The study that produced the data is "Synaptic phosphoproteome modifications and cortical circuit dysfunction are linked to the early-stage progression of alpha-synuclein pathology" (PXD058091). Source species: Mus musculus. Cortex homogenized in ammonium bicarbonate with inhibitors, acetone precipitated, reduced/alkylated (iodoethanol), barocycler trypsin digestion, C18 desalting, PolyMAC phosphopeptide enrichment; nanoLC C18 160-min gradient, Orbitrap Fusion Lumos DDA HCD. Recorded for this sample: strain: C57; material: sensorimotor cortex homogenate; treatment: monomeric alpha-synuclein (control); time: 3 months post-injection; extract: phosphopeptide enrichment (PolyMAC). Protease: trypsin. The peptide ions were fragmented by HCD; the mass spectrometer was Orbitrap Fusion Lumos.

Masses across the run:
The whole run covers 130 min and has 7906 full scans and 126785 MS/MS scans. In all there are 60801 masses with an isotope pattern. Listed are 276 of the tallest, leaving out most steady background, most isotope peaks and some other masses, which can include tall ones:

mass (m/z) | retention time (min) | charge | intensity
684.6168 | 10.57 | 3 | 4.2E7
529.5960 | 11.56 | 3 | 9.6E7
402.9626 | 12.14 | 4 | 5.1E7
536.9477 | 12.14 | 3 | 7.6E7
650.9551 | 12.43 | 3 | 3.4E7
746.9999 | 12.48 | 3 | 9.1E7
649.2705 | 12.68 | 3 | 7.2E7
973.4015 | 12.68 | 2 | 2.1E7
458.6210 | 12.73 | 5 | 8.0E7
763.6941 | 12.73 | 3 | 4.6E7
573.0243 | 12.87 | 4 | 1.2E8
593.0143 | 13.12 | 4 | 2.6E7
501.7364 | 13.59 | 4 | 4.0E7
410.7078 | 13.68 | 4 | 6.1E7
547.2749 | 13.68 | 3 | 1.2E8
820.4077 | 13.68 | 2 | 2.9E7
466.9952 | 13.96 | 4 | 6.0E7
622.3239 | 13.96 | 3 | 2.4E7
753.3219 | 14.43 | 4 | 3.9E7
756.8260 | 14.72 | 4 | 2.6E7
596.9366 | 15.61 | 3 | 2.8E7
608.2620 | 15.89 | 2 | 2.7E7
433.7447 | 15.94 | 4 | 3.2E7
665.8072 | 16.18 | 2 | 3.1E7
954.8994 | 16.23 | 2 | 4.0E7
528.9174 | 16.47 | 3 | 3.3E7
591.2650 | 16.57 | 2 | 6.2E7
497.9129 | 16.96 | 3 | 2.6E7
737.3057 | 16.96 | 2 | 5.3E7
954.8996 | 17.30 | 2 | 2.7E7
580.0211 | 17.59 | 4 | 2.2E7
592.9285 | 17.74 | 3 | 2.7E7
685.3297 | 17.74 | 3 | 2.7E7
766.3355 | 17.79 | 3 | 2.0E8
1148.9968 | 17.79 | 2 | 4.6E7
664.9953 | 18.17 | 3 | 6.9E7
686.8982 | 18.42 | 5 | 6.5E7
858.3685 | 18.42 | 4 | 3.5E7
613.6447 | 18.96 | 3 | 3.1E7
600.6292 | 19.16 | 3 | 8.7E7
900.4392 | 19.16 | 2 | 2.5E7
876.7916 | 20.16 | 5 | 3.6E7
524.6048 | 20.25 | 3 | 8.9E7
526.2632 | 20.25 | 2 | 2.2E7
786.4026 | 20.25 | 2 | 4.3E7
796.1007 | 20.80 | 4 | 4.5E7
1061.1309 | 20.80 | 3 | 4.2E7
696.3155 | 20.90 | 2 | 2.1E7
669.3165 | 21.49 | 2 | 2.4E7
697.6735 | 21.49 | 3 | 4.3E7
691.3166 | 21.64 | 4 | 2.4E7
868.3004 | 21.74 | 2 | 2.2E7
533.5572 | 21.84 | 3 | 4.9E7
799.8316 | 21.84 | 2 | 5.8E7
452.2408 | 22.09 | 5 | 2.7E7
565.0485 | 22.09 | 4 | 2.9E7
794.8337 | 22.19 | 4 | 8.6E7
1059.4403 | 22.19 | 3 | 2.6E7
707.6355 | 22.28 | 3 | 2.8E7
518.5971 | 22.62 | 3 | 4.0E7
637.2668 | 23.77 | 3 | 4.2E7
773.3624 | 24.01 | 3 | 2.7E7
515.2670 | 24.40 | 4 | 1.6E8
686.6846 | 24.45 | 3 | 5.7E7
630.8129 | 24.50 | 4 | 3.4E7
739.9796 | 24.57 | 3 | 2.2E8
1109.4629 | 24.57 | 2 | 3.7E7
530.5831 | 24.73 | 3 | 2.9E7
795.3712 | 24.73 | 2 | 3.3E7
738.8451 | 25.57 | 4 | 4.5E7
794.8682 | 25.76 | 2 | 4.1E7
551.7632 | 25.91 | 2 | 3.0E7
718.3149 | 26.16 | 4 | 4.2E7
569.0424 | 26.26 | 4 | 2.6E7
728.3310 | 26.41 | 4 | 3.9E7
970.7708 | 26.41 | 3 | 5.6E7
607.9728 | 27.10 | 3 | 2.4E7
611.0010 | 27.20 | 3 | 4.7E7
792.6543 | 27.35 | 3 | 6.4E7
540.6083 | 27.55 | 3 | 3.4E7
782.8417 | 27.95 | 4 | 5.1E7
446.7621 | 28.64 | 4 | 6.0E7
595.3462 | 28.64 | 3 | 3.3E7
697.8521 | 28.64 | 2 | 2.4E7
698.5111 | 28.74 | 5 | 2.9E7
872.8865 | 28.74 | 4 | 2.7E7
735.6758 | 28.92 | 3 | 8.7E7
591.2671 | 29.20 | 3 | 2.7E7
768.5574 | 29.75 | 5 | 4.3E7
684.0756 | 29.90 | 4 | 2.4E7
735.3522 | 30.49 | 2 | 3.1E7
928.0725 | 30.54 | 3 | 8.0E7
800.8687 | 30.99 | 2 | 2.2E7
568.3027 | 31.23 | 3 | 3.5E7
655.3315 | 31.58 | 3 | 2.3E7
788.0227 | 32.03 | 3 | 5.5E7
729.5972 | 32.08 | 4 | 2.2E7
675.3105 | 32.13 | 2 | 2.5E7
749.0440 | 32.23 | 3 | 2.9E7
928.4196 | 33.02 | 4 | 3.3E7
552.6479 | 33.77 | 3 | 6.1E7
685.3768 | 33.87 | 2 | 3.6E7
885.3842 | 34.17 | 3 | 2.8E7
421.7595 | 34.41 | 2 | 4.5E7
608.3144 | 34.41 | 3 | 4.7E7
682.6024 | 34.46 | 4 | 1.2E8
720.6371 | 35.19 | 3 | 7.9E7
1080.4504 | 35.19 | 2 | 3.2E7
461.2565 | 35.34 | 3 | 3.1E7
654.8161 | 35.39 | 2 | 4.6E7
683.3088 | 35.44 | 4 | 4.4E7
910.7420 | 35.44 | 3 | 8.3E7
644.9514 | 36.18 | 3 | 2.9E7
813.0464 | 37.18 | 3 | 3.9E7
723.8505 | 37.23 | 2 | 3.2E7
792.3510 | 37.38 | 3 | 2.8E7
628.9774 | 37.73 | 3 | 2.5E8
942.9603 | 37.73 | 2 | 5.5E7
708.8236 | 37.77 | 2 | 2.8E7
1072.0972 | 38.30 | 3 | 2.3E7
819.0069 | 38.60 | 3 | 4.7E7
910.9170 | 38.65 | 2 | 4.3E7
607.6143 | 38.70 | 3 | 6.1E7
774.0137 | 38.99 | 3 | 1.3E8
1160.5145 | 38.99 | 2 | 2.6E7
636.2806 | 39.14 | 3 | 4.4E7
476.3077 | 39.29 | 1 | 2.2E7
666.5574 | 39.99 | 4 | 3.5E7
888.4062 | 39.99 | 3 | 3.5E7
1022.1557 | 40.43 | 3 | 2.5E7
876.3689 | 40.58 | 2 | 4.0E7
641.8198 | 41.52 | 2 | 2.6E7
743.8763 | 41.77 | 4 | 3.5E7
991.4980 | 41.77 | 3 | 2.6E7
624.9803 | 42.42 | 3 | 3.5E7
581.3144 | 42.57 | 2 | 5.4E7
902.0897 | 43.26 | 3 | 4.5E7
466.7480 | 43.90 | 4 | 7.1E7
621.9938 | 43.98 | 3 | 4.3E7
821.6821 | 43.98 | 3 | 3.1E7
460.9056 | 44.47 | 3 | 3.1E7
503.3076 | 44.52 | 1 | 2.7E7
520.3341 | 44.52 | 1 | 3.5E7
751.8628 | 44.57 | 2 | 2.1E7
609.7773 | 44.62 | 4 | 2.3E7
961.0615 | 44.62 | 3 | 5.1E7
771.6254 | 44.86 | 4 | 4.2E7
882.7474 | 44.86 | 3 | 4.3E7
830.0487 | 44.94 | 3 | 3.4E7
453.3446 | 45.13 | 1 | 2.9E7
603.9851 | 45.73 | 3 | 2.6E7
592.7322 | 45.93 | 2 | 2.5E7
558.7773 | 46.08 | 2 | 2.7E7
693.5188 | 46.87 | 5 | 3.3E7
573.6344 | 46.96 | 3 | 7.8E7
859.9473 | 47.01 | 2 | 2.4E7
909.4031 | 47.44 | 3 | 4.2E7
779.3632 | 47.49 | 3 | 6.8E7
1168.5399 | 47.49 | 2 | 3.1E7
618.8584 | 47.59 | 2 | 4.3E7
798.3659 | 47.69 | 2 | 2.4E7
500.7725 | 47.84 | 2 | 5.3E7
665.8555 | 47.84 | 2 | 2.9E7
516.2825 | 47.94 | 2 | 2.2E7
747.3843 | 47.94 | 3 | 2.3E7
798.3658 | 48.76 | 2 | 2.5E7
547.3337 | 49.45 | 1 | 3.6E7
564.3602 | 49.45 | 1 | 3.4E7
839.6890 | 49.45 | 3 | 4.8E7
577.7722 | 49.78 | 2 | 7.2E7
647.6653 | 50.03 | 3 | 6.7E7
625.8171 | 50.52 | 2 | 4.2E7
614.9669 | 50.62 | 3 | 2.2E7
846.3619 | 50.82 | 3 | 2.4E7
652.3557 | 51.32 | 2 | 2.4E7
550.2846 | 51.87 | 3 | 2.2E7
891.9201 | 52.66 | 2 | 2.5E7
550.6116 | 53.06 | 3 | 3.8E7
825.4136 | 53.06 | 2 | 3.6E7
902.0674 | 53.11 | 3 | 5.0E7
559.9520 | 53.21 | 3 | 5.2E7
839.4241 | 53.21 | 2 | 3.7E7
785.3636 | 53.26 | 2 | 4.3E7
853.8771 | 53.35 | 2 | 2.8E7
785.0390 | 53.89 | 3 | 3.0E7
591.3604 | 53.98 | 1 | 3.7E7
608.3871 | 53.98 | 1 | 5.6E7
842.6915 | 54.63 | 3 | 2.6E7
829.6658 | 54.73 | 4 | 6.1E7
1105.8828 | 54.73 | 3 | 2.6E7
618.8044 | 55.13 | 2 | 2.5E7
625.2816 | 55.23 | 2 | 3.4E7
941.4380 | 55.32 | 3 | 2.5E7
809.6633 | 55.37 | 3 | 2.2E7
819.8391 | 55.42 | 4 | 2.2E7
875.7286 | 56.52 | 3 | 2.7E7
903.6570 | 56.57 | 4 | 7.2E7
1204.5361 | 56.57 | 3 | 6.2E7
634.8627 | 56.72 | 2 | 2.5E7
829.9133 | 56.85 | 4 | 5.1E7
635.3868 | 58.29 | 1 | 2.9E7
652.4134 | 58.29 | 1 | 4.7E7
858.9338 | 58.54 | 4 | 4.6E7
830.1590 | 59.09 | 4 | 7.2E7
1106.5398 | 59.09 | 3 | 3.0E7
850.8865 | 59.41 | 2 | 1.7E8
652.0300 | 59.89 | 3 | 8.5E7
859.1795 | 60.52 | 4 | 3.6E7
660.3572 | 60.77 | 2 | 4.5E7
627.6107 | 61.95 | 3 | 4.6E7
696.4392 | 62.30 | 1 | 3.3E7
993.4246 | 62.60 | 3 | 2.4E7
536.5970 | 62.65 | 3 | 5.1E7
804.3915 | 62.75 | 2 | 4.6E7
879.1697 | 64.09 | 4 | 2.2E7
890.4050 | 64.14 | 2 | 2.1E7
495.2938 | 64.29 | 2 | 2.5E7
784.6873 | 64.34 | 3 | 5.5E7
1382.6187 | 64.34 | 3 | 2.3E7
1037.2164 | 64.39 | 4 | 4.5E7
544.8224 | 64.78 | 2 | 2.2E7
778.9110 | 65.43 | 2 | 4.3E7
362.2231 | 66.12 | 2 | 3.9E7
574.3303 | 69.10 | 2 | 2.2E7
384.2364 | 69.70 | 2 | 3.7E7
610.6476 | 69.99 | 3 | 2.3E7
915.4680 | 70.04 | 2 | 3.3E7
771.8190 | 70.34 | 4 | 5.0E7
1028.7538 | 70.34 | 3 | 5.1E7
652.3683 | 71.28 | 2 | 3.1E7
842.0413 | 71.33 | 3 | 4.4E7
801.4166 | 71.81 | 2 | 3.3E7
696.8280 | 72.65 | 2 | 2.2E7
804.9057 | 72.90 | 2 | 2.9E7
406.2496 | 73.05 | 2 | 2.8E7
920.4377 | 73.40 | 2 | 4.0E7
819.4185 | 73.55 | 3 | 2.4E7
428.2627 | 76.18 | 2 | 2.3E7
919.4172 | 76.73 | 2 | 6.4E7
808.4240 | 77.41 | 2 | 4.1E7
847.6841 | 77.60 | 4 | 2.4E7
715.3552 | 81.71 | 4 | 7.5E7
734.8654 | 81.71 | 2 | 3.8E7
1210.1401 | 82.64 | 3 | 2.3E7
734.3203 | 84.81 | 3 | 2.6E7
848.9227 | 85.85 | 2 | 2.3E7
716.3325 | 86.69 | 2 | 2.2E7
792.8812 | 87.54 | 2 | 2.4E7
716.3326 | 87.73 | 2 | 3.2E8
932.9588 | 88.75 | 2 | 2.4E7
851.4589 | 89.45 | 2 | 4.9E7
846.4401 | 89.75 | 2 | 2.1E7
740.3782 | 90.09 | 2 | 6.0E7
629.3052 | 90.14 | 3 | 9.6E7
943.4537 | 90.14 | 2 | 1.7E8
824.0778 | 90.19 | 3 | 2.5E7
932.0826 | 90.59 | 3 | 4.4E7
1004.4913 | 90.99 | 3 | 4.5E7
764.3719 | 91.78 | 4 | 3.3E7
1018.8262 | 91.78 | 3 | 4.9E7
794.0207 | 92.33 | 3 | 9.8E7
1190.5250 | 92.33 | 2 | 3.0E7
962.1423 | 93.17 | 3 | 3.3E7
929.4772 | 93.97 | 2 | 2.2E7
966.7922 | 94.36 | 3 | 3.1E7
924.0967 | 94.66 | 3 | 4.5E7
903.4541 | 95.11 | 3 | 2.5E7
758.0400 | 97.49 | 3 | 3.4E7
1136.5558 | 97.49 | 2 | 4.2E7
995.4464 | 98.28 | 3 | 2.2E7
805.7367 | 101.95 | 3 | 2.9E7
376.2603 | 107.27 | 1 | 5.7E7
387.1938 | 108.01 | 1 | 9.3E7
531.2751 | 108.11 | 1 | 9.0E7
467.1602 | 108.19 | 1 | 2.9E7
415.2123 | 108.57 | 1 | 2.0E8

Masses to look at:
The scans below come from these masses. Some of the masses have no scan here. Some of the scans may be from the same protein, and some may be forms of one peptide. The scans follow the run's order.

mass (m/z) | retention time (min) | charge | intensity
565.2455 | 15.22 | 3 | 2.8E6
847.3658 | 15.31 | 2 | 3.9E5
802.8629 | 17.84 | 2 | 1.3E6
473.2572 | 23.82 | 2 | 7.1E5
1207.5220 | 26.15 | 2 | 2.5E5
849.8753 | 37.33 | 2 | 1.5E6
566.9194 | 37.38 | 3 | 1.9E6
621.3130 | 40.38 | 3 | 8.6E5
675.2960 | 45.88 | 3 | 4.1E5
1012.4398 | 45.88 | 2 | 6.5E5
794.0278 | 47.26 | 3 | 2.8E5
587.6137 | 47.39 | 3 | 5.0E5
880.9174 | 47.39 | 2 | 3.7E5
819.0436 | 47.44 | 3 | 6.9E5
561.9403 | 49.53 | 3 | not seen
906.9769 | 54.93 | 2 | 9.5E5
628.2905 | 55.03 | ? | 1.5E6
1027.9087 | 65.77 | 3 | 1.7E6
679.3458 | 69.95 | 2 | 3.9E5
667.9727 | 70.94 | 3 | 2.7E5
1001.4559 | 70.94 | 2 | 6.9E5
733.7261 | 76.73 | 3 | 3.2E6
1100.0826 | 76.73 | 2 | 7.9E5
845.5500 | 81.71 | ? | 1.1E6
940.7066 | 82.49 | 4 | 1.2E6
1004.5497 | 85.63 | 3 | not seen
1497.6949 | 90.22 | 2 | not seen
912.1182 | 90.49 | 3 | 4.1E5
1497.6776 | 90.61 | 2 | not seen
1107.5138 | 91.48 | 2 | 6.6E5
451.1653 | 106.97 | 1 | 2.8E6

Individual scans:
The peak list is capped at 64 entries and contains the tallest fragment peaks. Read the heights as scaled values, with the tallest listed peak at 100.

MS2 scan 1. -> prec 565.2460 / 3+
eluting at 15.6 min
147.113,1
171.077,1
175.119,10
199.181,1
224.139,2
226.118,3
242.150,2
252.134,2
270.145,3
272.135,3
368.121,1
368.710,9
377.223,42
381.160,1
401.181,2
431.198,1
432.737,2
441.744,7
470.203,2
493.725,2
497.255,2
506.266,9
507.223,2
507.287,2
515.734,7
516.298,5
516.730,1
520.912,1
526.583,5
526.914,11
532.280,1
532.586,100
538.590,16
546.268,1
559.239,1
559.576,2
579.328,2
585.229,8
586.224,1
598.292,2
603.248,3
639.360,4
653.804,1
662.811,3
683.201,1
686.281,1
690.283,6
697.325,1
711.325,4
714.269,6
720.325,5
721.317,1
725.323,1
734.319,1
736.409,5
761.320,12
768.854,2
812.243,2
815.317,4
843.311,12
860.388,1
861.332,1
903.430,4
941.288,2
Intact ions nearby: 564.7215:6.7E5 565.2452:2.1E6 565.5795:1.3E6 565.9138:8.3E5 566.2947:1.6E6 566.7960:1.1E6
Putative peptide: RDES[Phospho]DEEPPRVER (confidence 99%)
Peak assignments:
mz,ion
175.12,y1
272.14,b2
368.71,y6-NH3++
377.22,y6++
401.18,b3
432.74,y7-H2O++
441.74,y7++
470.20,b4-H3PO4
497.26,y8-H2O++
506.27,y8++
532.59,p-H3PO4+++
559.24,p-H2O+++
559.58,p-NH3+++
579.33,internal PPRVE
585.23,b5-H3PO4
598.29,y10-H3PO4++
639.36,y5-NH3
662.81,y11-H3PO4++
683.20,b5
711.33,b12-H3PO4++
714.27,b6-H3PO4
720.33,y12-H3PO4++
736.41,y6-NH3
812.24,b6
843.31,b7-H3PO4
941.29,b7

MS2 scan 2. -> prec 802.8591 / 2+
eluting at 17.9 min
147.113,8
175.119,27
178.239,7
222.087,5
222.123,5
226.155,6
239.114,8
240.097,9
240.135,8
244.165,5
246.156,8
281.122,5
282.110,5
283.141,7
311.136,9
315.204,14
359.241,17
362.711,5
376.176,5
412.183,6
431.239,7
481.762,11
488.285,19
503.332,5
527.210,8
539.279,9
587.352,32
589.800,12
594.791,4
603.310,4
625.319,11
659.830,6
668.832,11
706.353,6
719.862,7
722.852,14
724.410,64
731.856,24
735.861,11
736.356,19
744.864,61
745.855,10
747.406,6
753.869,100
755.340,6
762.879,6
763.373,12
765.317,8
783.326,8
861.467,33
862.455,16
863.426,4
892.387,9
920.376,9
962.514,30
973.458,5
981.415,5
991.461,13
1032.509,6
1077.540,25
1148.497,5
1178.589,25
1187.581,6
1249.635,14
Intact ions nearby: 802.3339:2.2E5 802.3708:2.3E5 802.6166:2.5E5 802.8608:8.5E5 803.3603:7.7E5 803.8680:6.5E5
Putative peptide: S[Phospho]TSATDTHHVELAR (confidence 45%) or STS[Phospho]ATDTHHVELAR (confidence 30%) or ST[Phospho]SATDTHHVELAR (confidence 25%)
The fragments leave the site open.
Peak assignments for the first candidate:
mz,ion
175.12,y1
239.11,internal TH
246.16,y2
359.24,y3
431.24,y7++
481.76,y8++
488.29,y4
539.28,y9++
587.35,y5
589.80,y10++
625.32,y11++
659.83,y12-H2O++
668.83,y12++
724.41,y6
753.87,p-H3PO4++
783.33,b8-H3PO4
861.47,y7
920.38,b9-H3PO4
962.51,y8
1077.54,y9
1148.50,b11-H3PO4
1178.59,y10
1249.64,y11

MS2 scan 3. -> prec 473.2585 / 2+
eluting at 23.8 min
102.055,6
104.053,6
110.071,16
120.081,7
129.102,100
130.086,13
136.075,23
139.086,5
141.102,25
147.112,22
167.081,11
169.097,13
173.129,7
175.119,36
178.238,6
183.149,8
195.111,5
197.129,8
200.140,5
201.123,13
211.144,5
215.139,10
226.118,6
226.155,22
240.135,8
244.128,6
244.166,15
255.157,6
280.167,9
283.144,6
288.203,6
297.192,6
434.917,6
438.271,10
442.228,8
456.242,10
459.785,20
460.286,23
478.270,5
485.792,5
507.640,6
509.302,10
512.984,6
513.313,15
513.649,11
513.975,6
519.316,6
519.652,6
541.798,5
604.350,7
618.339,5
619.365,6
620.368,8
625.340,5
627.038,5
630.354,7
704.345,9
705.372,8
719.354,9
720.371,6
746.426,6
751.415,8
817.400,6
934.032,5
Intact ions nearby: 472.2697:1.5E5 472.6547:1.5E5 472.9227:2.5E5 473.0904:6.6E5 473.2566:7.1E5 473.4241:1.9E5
Putative peptide: no reliable match

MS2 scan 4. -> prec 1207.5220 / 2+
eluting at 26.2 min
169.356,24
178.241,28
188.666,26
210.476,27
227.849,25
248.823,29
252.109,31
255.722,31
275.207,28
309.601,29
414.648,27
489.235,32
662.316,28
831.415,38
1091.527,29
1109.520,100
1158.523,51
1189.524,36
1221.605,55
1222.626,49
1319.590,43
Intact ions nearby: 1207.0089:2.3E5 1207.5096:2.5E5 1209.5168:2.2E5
Putative peptide: no reliable match

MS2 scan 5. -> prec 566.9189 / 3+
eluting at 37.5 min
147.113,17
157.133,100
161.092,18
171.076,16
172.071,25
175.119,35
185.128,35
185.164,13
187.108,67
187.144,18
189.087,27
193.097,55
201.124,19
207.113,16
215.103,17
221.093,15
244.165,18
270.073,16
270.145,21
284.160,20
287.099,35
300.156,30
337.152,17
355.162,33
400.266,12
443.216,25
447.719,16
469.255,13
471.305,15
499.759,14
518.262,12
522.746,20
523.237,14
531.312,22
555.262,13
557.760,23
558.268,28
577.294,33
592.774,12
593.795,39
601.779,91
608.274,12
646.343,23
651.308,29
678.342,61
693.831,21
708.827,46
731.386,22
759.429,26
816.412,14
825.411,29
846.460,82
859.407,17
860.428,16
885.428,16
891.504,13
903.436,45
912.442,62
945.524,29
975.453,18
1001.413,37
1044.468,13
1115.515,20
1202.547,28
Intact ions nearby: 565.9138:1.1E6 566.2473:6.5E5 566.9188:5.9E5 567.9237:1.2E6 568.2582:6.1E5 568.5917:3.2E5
Putative peptide: ALDVSAS[Phospho]DEEMARPK (confidence 98%)
Peak assignments:
mz,ion
147.11,y1
157.13,a2
185.13,b2
244.17,y2
300.16,b3
400.27,y3
471.31,y4
522.75,y9-H3PO4++
601.78,y11-H3PO4++
651.31,y12-H3PO4++
708.83,y13-H3PO4++
731.39,y6
860.43,y7
975.45,y8
1044.47,y9-H3PO4
1115.52,y10-H3PO4
1202.55,y11-H3PO4
Apparently also in the isolation window: STVSIEEAVAK (2+, m/z 567.31): b2 189.09, y6 646.34, y7 759.43, y8 846.46, y9 945.52

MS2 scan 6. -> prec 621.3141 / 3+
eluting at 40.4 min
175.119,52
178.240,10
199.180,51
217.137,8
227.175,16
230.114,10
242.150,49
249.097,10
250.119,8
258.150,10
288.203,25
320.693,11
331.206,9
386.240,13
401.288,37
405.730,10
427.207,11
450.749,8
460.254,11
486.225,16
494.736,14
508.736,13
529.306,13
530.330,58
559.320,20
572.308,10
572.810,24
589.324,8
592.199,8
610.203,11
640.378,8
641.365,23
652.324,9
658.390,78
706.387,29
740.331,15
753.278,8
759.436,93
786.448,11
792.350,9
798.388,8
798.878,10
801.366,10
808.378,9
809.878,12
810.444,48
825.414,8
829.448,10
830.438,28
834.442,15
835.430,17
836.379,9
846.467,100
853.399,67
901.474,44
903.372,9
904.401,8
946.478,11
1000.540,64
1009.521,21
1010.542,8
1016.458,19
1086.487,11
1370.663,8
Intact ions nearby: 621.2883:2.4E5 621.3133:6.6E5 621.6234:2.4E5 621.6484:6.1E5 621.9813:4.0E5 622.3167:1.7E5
Putative peptide: IIQHC[Carbamidomethyl]SNYSTQELLR (confidence 99%)
Peak assignments:
mz,ion
175.12,y1
199.18,a2
227.18,b2
230.11,internal TQ
242.15,internal IQ
288.20,y2
320.69,y5-H2O++
401.29,y3
427.21,b7++
508.74,b8++
530.33,y4
640.38,y5-H2O
641.37,y5-NH3
652.32,b5
658.39,y5
759.44,y6
829.45,y7-NH3
836.38,b7-NH3
846.47,y7
853.40,b7
1009.52,y8
1016.46,b8

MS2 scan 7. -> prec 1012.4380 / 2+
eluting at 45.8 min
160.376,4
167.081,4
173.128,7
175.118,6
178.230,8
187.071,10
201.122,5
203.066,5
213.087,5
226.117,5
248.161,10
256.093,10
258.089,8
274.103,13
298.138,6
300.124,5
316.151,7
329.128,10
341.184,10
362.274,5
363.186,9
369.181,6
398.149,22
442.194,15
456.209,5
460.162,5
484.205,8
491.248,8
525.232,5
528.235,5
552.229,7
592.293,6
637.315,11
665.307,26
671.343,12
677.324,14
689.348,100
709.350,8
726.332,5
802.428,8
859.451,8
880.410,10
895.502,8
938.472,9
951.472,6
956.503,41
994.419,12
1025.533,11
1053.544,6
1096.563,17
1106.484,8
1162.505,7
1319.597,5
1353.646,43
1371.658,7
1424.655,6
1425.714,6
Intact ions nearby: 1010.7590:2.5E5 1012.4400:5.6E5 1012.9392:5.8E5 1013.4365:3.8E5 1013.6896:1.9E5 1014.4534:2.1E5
Putative peptide: ADSLDAPC[Carbamidomethyl]AS[Phospho]PGLPTQDTK (confidence 99%)
Peak assignments:
mz,ion
173.13,internal SL-CO
187.07,b2
201.12,internal SL
203.07,internal DS
248.16,y2
256.09,b3-H2O
258.09,internal PC[Carbamidomethyl]
274.10,b3
298.14,internal DSL-H2O
316.15,internal DSL
329.13,internal APC[Carbamidomethyl]
363.19,y3
442.19,internal PTQD
484.21,b5-H2O
491.25,y4
592.29,y5
677.32,y13-H3PO4++
689.35,y6
802.43,y7
859.45,y8
956.50,y9
1025.53,y10-H3PO4
1096.56,y11-H3PO4
1106.48,y10-NH3
1353.65,y13-H3PO4

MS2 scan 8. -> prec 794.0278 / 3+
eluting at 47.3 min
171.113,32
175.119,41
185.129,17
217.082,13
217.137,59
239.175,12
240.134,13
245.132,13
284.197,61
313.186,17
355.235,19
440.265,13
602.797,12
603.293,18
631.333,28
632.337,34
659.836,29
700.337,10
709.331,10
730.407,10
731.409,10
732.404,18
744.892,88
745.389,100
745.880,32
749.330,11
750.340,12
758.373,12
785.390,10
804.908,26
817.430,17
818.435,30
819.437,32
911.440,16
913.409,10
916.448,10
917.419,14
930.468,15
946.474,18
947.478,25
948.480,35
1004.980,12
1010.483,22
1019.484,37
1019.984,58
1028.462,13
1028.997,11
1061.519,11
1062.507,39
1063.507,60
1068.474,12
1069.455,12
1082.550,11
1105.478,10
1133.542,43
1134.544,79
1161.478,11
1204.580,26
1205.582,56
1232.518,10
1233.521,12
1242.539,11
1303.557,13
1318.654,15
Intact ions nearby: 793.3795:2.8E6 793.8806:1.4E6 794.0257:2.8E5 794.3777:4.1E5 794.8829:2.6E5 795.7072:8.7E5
Putative peptide: MISEGSS[Phospho]PIRC[Carbamidomethyl]PGQC[Carbamidomethyl]LSPAPR (confidence 55%) or MISEGS[Phospho]SPIRC[Carbamidomethyl]PGQC[Carbamidomethyl]LSPAPR (confidence 15%) or MIS[Phospho]EGSSPIRC[Carbamidomethyl]PGQC[Carbamidomethyl]LSPAPR (confidence 15%) or MISEGSSPIRC[Carbamidomethyl]PGQC[Carbamidomethyl]LS[Phospho]PAPR (confidence 5%)
The fragments leave the site open.
Peak assignments for the first candidate:
mz,ion
175.12,y1
217.14,a2
245.13,b2
440.27,y4
804.91,y14++
911.44,y8-NH3
1019.48,y19-H3PO4++
1019.98,y19-H3PO4++ 13C
1068.47,y19++
1082.55,y10

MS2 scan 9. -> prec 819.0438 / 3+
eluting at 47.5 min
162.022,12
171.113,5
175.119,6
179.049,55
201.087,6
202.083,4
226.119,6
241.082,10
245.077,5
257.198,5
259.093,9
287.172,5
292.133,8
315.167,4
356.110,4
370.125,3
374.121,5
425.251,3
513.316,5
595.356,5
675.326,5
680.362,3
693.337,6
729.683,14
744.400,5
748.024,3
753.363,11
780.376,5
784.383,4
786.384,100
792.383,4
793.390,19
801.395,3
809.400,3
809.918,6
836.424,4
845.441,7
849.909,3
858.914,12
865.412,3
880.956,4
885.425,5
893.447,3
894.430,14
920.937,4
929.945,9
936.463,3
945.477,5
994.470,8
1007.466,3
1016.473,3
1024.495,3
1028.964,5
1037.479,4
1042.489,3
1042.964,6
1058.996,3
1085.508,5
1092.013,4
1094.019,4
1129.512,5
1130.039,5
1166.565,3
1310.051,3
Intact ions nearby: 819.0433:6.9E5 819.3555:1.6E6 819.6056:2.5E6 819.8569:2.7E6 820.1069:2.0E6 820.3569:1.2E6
Putative peptide: VALS[Phospho]EEEEEERFEREPAVAR (confidence 90%)
Peak assignments:
mz,ion
171.11,b2
175.12,y1
513.32,y5
680.36,y11++
786.38,p-H3PO4+++
809.40,y13++
865.41,y14-NH3++
929.95,y15-NH3++
994.47,y16-NH3++
1037.48,y17-H3PO4++
1092.01,b19-H3PO4++
1094.02,y18-H3PO4++

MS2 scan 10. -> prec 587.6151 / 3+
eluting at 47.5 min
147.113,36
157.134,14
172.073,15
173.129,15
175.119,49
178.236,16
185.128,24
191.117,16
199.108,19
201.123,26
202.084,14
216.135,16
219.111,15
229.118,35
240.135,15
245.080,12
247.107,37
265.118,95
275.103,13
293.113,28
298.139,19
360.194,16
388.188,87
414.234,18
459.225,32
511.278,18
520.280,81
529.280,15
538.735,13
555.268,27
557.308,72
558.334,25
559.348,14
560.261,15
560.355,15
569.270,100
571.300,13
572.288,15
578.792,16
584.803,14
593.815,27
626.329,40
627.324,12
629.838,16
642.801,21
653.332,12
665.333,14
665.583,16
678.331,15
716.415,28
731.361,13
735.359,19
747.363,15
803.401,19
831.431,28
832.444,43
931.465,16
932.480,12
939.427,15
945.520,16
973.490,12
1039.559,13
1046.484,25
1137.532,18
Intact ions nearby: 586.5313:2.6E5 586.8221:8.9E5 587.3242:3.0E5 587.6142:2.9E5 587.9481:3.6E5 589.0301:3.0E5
Putative peptide: EYLAFPTSKS[Phospho]PGAGQK (confidence 95%)
Peak assignments:
mz,ion
147.11,y1
157.13,internal LA-CO
185.13,internal LA
191.12,internal AF-CO
199.11,internal PT
216.14,internal SK
219.11,internal AF
265.12,a2
275.10,b2-H2O
293.11,b2
388.19,b3-H2O
414.23,internal PTSK
459.23,b4-H2O
520.28,y11-H3PO4++
557.31,y6
560.26,y11-H2O++
569.27,y11++
593.82,y12-H3PO4++
626.33,y7-H3PO4
642.80,y12++
678.33,y13++
939.43,y9
1039.56,y11-H3PO4
1137.53,y11

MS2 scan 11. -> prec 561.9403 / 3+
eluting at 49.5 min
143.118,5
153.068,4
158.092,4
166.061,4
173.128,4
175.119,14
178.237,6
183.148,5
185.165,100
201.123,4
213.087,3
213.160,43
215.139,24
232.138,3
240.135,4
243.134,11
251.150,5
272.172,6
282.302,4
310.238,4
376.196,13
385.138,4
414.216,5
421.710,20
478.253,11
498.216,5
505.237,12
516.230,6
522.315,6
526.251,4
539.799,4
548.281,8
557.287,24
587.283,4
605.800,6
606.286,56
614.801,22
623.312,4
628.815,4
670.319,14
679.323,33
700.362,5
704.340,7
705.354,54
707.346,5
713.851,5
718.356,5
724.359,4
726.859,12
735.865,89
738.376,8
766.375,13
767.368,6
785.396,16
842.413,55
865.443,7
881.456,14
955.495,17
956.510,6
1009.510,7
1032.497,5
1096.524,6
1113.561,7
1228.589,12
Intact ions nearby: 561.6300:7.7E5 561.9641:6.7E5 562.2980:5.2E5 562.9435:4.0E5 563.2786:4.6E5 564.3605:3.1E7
Putative peptide: GEAGREELGSNSPPQR (confidence 90%)
Peak assignments:
mz,ion
158.09,y1-NH3
175.12,y1
421.71,b8++
478.25,y9++
705.35,y13-NH3++
713.85,y13++
767.37,y7-H2O
785.40,y7
842.41,b8
955.50,y9

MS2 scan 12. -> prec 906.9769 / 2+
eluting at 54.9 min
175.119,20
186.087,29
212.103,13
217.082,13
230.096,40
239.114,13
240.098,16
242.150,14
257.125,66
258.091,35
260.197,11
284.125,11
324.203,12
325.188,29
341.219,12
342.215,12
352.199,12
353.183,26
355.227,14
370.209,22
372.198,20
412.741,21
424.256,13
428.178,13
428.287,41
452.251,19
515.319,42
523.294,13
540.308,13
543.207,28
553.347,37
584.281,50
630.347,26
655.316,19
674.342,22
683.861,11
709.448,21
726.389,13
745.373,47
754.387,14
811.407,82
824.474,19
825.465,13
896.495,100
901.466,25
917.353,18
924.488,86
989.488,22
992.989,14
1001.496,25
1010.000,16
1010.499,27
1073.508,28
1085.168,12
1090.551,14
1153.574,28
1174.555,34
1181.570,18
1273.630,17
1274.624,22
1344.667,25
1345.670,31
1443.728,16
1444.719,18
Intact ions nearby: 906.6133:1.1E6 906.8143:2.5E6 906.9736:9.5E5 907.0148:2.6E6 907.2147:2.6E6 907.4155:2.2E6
Putative peptide: QLNIAYDVTYSLASVR (confidence 65%) or none of these (confidence 35%)
Peak assignments:
mz,ion
175.12,y1
242.15,b2
452.25,b4-NH3
540.31,b5
1001.50,b9-NH3
1153.57,a10
1181.57,b10
1273.63,y11
1274.62,y11 13C
1344.67,y12
1345.67,y12 13C

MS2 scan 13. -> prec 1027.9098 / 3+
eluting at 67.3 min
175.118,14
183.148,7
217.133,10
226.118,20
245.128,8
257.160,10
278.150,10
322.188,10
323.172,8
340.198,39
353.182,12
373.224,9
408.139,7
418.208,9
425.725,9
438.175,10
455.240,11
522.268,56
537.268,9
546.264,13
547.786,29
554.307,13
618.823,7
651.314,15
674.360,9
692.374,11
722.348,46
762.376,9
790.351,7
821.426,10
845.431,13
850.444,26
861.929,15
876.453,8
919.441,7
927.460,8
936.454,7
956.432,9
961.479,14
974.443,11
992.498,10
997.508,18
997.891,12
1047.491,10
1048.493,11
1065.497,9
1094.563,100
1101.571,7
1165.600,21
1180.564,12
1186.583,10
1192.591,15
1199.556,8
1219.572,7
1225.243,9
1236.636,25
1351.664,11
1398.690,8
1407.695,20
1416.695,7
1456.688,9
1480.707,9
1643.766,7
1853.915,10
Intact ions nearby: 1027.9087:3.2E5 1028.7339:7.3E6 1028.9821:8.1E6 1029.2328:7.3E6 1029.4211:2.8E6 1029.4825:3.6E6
Putative peptide: unidentified

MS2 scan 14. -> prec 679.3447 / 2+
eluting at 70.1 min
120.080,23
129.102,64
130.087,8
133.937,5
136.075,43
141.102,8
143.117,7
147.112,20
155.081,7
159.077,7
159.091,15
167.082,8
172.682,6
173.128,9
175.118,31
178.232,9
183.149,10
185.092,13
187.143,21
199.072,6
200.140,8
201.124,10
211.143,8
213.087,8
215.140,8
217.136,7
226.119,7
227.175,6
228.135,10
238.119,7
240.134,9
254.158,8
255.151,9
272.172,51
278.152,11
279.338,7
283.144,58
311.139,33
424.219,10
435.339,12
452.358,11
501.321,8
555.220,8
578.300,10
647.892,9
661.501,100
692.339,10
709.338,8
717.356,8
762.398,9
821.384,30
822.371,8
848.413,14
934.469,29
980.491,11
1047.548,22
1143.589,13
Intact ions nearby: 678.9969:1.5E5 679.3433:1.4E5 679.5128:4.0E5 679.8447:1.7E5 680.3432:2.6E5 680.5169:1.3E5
Putative peptide: YFLLENNSVMK (confidence 99%)
Peak assignments:
mz,ion
120.08,F immonium
129.10,y1-H2O
130.09,y1-NH3
136.08,Y immonium
147.11,y1
278.15,y2
283.14,a2
311.14,b2
424.22,b3
578.30,y5
692.34,y6
821.38,y7
934.47,y8
1047.55,y9

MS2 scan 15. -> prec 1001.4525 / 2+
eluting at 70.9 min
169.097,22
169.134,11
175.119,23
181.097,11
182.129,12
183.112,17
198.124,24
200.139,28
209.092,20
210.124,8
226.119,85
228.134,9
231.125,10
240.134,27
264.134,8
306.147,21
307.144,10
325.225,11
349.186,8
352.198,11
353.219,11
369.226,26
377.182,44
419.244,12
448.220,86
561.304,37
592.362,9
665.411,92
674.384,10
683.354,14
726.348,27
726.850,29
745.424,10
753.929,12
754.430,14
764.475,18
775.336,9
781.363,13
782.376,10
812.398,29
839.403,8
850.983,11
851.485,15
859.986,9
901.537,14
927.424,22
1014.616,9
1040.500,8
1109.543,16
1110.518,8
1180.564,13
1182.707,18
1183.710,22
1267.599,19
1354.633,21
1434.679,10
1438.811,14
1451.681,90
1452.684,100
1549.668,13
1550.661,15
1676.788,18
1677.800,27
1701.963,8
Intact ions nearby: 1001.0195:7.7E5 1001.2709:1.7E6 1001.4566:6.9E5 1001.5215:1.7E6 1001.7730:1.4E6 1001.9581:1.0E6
Putative peptide: QVPQPSSAS[Phospho]LDEYTLMR (confidence 95%)
Peak assignments:
mz,ion
175.12,y1
200.14,a2
210.12,b2-H2O
228.13,b2
419.24,y3
683.35,y5
726.35,y13-H3PO4++
726.85,y13-H3PO4++ 13C
775.34,y13++
812.40,y6
927.42,y7
1040.50,y8
1180.56,y10-H3PO4
1267.60,y11-H3PO4
1354.63,y12-H3PO4
1451.68,y13-H3PO4
1452.68,y13-H3PO4 13C
1549.67,y13
1550.66,y13 13C
1676.79,y15-H3PO4
1677.80,y15-H3PO4 13C

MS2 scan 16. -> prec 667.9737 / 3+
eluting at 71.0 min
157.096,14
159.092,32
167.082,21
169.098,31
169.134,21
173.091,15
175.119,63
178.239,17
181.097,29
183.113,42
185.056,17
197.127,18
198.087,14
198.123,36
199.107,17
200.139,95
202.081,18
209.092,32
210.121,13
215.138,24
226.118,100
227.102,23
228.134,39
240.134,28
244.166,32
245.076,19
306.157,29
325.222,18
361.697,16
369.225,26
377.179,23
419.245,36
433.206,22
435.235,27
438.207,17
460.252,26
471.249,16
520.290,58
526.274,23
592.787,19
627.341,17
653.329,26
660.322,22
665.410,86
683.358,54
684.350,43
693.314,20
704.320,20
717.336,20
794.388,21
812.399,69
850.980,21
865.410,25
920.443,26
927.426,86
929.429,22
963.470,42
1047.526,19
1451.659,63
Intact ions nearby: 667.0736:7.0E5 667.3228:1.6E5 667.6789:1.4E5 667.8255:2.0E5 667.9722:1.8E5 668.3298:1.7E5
Putative peptide: QVPQPSSAS[Phospho]LDEYTLMR (confidence 35%) or QVPQPSS[Phospho]ASLDEYTLMR (confidence 30%) or QVPQPS[Phospho]SASLDEYTLMR (confidence 30%)
The fragments leave the site open.
Peak assignments for the first candidate:
mz,ion
175.12,y1
200.14,a2
210.12,b2-H2O
228.13,b2
306.16,y2
419.25,y3
435.24,b4-H2O
520.29,y4
683.36,y5
794.39,y6-H2O
812.40,y6
927.43,y7

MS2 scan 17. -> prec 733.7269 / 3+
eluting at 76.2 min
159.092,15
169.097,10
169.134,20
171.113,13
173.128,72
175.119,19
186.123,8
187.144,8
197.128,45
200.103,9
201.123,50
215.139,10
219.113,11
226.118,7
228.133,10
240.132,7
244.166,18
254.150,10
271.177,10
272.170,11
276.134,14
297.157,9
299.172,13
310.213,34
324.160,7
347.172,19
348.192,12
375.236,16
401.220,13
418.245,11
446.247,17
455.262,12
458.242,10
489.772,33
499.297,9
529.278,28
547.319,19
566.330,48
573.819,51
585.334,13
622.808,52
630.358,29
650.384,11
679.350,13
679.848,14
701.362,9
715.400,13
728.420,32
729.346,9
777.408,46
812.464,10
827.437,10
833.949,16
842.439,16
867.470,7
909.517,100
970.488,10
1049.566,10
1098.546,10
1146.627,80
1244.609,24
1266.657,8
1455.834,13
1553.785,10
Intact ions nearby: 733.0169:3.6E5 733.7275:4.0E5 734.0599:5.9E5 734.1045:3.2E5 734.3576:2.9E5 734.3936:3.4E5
Putative peptide: TVFAGAVPVLPAS[Phospho]PPPKDSLR (confidence 99%)
Peak assignments:
mz,ion
169.10,internal PA
169.13,internal VP-CO
171.11,internal AV
173.13,a2
175.12,y1
197.13,internal VP
200.10,internal AGA
201.12,b2
219.11,internal FA
228.13,internal GAV
271.18,y2-NH3
276.13,internal FAG
299.17,internal AGAV
310.21,internal PVL
347.17,internal FAGA
348.19,b3
375.24,y3
401.22,b4-H2O
455.26,y8++
458.24,b5-H2O
489.77,y9-H3PO4++
529.28,b6-H2O
573.82,y11-H3PO4++
622.81,y11++
630.36,y12-H3PO4++
679.35,y12++
679.85,y12++ 13C
728.42,y14-H3PO4++
777.41,y14++
812.46,y7
909.52,y8
1049.57,y20++
1146.63,y11-H3PO4
1244.61,y11
1455.83,y14-H3PO4

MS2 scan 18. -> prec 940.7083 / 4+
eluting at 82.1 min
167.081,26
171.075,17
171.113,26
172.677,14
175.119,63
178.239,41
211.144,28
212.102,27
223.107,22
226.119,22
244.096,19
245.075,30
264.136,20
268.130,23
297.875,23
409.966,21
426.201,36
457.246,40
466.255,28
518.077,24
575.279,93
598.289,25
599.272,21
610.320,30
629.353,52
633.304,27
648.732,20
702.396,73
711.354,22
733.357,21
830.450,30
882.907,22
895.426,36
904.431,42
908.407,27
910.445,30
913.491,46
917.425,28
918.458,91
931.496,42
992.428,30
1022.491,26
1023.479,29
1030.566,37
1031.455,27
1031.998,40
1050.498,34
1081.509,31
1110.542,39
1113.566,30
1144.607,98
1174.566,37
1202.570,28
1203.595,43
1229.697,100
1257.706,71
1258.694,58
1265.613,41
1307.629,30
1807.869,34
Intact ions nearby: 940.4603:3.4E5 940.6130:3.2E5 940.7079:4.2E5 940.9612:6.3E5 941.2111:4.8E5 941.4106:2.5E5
Putative peptide: RLFLGDQTVNLPTSGPGTPDSIEGVSQHLS[Phospho]PESSR isolated at M+1 (confidence 85%) or none of these (confidence 15%)
Peak assignments:
mz,ion
175.12,y1
212.10,internal GPG
457.25,b8-H2O++
466.26,b8++
575.28,y5
629.35,b11++
633.30,y12-H3PO4++
702.40,b6
830.45,b7
913.49,b8-H2O
931.50,b8
992.43,y8
1022.49,y9-H3PO4
1030.57,b9
1144.61,b10
1202.57,y24-H3PO4++
1229.70,a11
1257.71,b11
1265.61,y12-H3PO4

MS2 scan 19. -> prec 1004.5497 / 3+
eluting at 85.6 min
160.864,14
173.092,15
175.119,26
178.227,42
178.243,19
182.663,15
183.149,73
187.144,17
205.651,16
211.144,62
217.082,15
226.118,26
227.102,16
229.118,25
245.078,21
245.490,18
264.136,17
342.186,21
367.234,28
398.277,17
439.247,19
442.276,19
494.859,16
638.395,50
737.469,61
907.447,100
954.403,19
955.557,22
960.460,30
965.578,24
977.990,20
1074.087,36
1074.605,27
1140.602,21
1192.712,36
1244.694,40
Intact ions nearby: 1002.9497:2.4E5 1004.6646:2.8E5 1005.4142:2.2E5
Putative peptide: SKPIPIMPAS[Phospho]PQKGHAVNLLDVPVPVAR (confidence 65%) or S[Phospho]KPIPIMPASPQKGHAVNLLDVPVPVAR (confidence 20%)
The fragments leave the site open.
Peak assignments for the first candidate:
mz,ion
175.12,y1
342.19,internal PIM
367.23,internal VPVA
442.28,y4
638.40,y6
737.47,y7
955.56,y18++
965.58,y9
1192.71,y11
1244.69,y24-H3PO4++

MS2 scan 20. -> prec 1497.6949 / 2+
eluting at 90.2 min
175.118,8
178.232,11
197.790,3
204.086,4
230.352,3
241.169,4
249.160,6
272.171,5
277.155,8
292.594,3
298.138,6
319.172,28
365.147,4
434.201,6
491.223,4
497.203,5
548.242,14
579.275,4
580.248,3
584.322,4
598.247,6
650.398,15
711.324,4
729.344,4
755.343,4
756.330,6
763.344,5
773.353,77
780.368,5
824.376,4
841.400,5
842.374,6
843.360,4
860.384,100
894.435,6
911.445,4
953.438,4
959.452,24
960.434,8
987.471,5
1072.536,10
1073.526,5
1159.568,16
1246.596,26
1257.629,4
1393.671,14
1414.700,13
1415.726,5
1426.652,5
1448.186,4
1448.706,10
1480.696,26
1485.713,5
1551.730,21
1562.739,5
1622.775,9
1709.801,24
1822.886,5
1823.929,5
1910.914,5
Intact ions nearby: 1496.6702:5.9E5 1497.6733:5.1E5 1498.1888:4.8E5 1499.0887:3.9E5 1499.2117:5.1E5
Putative peptide: IYIDS[Phospho]PTNTSISAASFSSLVSPQGGDGSR (confidence 75%) or IYIDSPTNT[Phospho]SISAASFSSLVSPQGGDGSR (confidence 10%) or IYIDSPTNTS[Phospho]ISAASFSSLVSPQGGDGSR (confidence 5%) or IYIDSPT[Phospho]NTSISAASFSSLVSPQGGDGSR (confidence 5%)
The fragments leave the site open.
Peak assignments for the first candidate:
mz,ion
175.12,y1
249.16,a2
277.16,b2
319.17,y3
434.20,y4
491.22,y5
548.24,y6
755.34,y8-H2O
756.33,y8-NH3
773.35,y8
842.37,y9-H2O
843.36,y9-NH3
860.38,y9
959.45,y10
987.47,b9-H3PO4
1072.54,y11
1159.57,y12
1246.60,y13
1393.67,y14
1448.71,p-H3PO4++
1480.70,y15
1551.73,y16
1622.78,y17
1709.80,y18
1822.89,y19

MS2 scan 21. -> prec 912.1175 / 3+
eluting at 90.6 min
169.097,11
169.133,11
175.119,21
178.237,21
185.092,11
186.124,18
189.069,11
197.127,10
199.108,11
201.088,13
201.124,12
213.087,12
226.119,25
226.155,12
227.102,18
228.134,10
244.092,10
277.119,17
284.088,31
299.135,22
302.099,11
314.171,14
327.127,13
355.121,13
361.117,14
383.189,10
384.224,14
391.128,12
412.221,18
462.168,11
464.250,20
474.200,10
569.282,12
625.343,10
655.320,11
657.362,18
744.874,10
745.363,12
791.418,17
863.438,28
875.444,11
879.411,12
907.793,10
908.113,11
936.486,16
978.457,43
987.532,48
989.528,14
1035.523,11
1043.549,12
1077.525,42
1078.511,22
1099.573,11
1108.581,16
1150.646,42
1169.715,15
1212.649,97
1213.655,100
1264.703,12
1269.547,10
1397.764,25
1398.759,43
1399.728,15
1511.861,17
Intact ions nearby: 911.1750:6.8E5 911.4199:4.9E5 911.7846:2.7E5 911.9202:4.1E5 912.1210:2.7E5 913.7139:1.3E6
Putative peptide: EGDAFELTC[Carbamidomethyl]EAIGKPQ[Deamidated]PVMVTWVR (confidence 85%) or none of these (confidence 15%)
Peak assignments:
mz,ion
175.12,y1
244.09,internal GDA
284.09,b3-H2O
302.10,b3
314.17,internal EAI
355.12,b4-H2O
361.12,internal C[Carbamidomethyl]EA
391.13,internal TC[Carbamidomethyl]E
412.22,internal GKPQ[Deamidated]
462.17,internal TC[Carbamidomethyl]EA
474.20,internal C[Carbamidomethyl]EAI
791.42,y6
936.49,y16++
987.53,y8
1043.55,y18++
1078.51,b20-H2O++
1099.57,y9-NH3
1213.66,y10
1398.76,y12
1511.86,y13

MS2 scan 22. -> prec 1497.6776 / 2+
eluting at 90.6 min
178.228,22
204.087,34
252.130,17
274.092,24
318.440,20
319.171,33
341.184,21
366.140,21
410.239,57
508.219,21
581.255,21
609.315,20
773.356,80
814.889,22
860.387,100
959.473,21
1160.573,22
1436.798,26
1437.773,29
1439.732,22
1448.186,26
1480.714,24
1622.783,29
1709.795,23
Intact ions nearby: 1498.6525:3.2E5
Putative peptide: IYIDS[Phospho]PTNTSISAASFSSLVSPQGGDGSR (confidence 50%) or IYIDSPTNTS[Phospho]ISAASFSSLVSPQGGDGSR (confidence 10%) or IY[Phospho]IDSPTNTSISAASFSSLVSPQGGDGSR (confidence 10%) or IYIDSPTNT[Phospho]SISAASFSSLVSPQGGDGSR (confidence 10%) or none of these (confidence 20%)
The fragments leave the site open.
Peak assignments for the first candidate:
mz,ion
319.17,y3
773.36,y8
860.39,y9
959.47,y10
1480.71,y15
1622.78,y17
1709.80,y18

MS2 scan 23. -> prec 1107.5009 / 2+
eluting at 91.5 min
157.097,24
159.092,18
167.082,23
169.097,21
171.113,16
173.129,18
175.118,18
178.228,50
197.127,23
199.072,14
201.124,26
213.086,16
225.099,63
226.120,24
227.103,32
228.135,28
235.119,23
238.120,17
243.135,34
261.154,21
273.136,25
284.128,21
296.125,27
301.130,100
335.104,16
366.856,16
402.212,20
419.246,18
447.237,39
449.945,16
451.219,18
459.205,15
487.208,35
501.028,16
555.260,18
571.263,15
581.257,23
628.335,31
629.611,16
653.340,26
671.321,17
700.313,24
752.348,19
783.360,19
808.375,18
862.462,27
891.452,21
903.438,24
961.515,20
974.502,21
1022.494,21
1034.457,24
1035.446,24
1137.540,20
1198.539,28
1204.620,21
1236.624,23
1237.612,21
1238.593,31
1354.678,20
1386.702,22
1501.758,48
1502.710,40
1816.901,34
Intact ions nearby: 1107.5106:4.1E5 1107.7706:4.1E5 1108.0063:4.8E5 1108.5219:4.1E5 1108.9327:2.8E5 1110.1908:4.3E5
Putative peptide: YHWQDS[Phospho]LENVAVC[Carbamidomethyl]LPFR (confidence 99%)
Peak assignments:
mz,ion
159.09,W immonium
175.12,y1
273.14,a2
301.13,b2
402.21,y3-NH3
419.25,y3
487.21,b3
862.46,y7
961.52,y8
1204.62,y10
1386.70,y12-H3PO4
1501.76,y13-H3PO4

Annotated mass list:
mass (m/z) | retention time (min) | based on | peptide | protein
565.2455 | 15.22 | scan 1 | RDES[Phospho]DEEPPRVER | Kiaa1671
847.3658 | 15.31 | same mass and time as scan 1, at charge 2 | RDES[Phospho]DEEPPRVER | Kiaa1671
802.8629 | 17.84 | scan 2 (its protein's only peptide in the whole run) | S[Phospho]TSATDTHHVELAR (site uncertain) | Bckdk (rests on one peptide)
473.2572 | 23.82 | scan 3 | not assigned | -
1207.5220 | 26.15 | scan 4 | not assigned | -
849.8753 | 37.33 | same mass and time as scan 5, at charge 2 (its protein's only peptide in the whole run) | ALDVSAS[Phospho]DEEMARPK | Apeh (rests on one peptide)
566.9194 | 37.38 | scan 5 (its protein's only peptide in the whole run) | ALDVSAS[Phospho]DEEMARPK | Apeh (rests on one peptide)
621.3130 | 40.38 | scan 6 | IIQHC[Carbamidomethyl]SNYSTQELLR | Dnm1l
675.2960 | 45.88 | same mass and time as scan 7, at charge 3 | ADSLDAPC[Carbamidomethyl]AS[Phospho]PGLPTQDTK | Znf365
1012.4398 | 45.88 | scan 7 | ADSLDAPC[Carbamidomethyl]AS[Phospho]PGLPTQDTK | Znf365
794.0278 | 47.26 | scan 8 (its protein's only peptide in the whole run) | MISEGSS[Phospho]PIRC[Carbamidomethyl]PGQC[Carbamidomethyl]LSPAPR (site uncertain) | Mapk8ip2 (rests on one peptide)
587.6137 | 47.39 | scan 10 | EYLAFPTSKS[Phospho]PGAGQK | Smpd3
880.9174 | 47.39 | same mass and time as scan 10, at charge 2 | EYLAFPTSKS[Phospho]PGAGQK | Smpd3
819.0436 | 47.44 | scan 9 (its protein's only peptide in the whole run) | VALS[Phospho]EEEEEERFEREPAVAR | Ica1l (rests on one peptide)
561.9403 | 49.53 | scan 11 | GEAGREELGSNSPPQR | a variant or close relative of Dpp10
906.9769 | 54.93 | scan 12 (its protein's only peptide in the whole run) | QLNIAYDVTYSLASVR (uncertain) | Ccr7, if the peptide is right (rests on one peptide)
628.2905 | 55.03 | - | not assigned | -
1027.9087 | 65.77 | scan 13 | not assigned | -
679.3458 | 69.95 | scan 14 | YFLLENNSVMK | Dpp10
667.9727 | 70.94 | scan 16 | QVPQPSSAS[Phospho]LDEYTLMR (site uncertain) | Irs2
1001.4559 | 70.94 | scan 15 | QVPQPSSAS[Phospho]LDEYTLMR | Irs2
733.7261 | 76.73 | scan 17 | TVFAGAVPVLPAS[Phospho]PPPKDSLR | Eps15l1
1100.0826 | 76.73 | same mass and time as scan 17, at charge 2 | TVFAGAVPVLPAS[Phospho]PPPKDSLR | Eps15l1
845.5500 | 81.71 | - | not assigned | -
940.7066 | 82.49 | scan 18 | RLFLGDQTVNLPTSGPGTPDSIEGVSQHLS[Phospho]PESSR isolated at M+1 | Bltp1
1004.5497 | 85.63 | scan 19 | SKPIPIMPAS[Phospho]PQKGHAVNLLDVPVPVAR (site uncertain) | Dnm1l
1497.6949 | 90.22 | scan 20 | IYIDS[Phospho]PTNTSISAASFSSLVSPQGGDGSR (site uncertain) | Smpd3
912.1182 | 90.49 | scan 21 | EGDAFELTC[Carbamidomethyl]EAIGKPQ[Deamidated]PVMVTWVR | Cadm1
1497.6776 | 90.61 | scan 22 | IYIDS[Phospho]PTNTSISAASFSSLVSPQGGDGSR (uncertain) | Smpd3, if the peptide is right
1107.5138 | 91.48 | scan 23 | YHWQDS[Phospho]LENVAVC[Carbamidomethyl]LPFR | Znf365
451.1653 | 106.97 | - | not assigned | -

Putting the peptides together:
- Scans 6 and 19: 2 peptides of Dynamin-1-like protein (Dnm1l, Q8K1M6). These scans cover residues 442-456 and 607-634 of its 736 residues.
- Scans 7 and 23: 2 peptides of Protein ZNF365 (Znf365, Q8BG89). These scans cover residues 11-27 and 137-155 of its 408 residues.
- Scans 10 and 20: 2 peptides of Sphingomyelin phosphodiesterase 3 (Smpd3, Q9JJY3). These scans cover residues 169-197 and 578-593 of its 655 residues. Scan 22 may belong here too.
- Scans 11 and 14: 2 peptides of Inactive dipeptidyl peptidase 10 (Dpp10, Q6NXK7) or of its close relatives.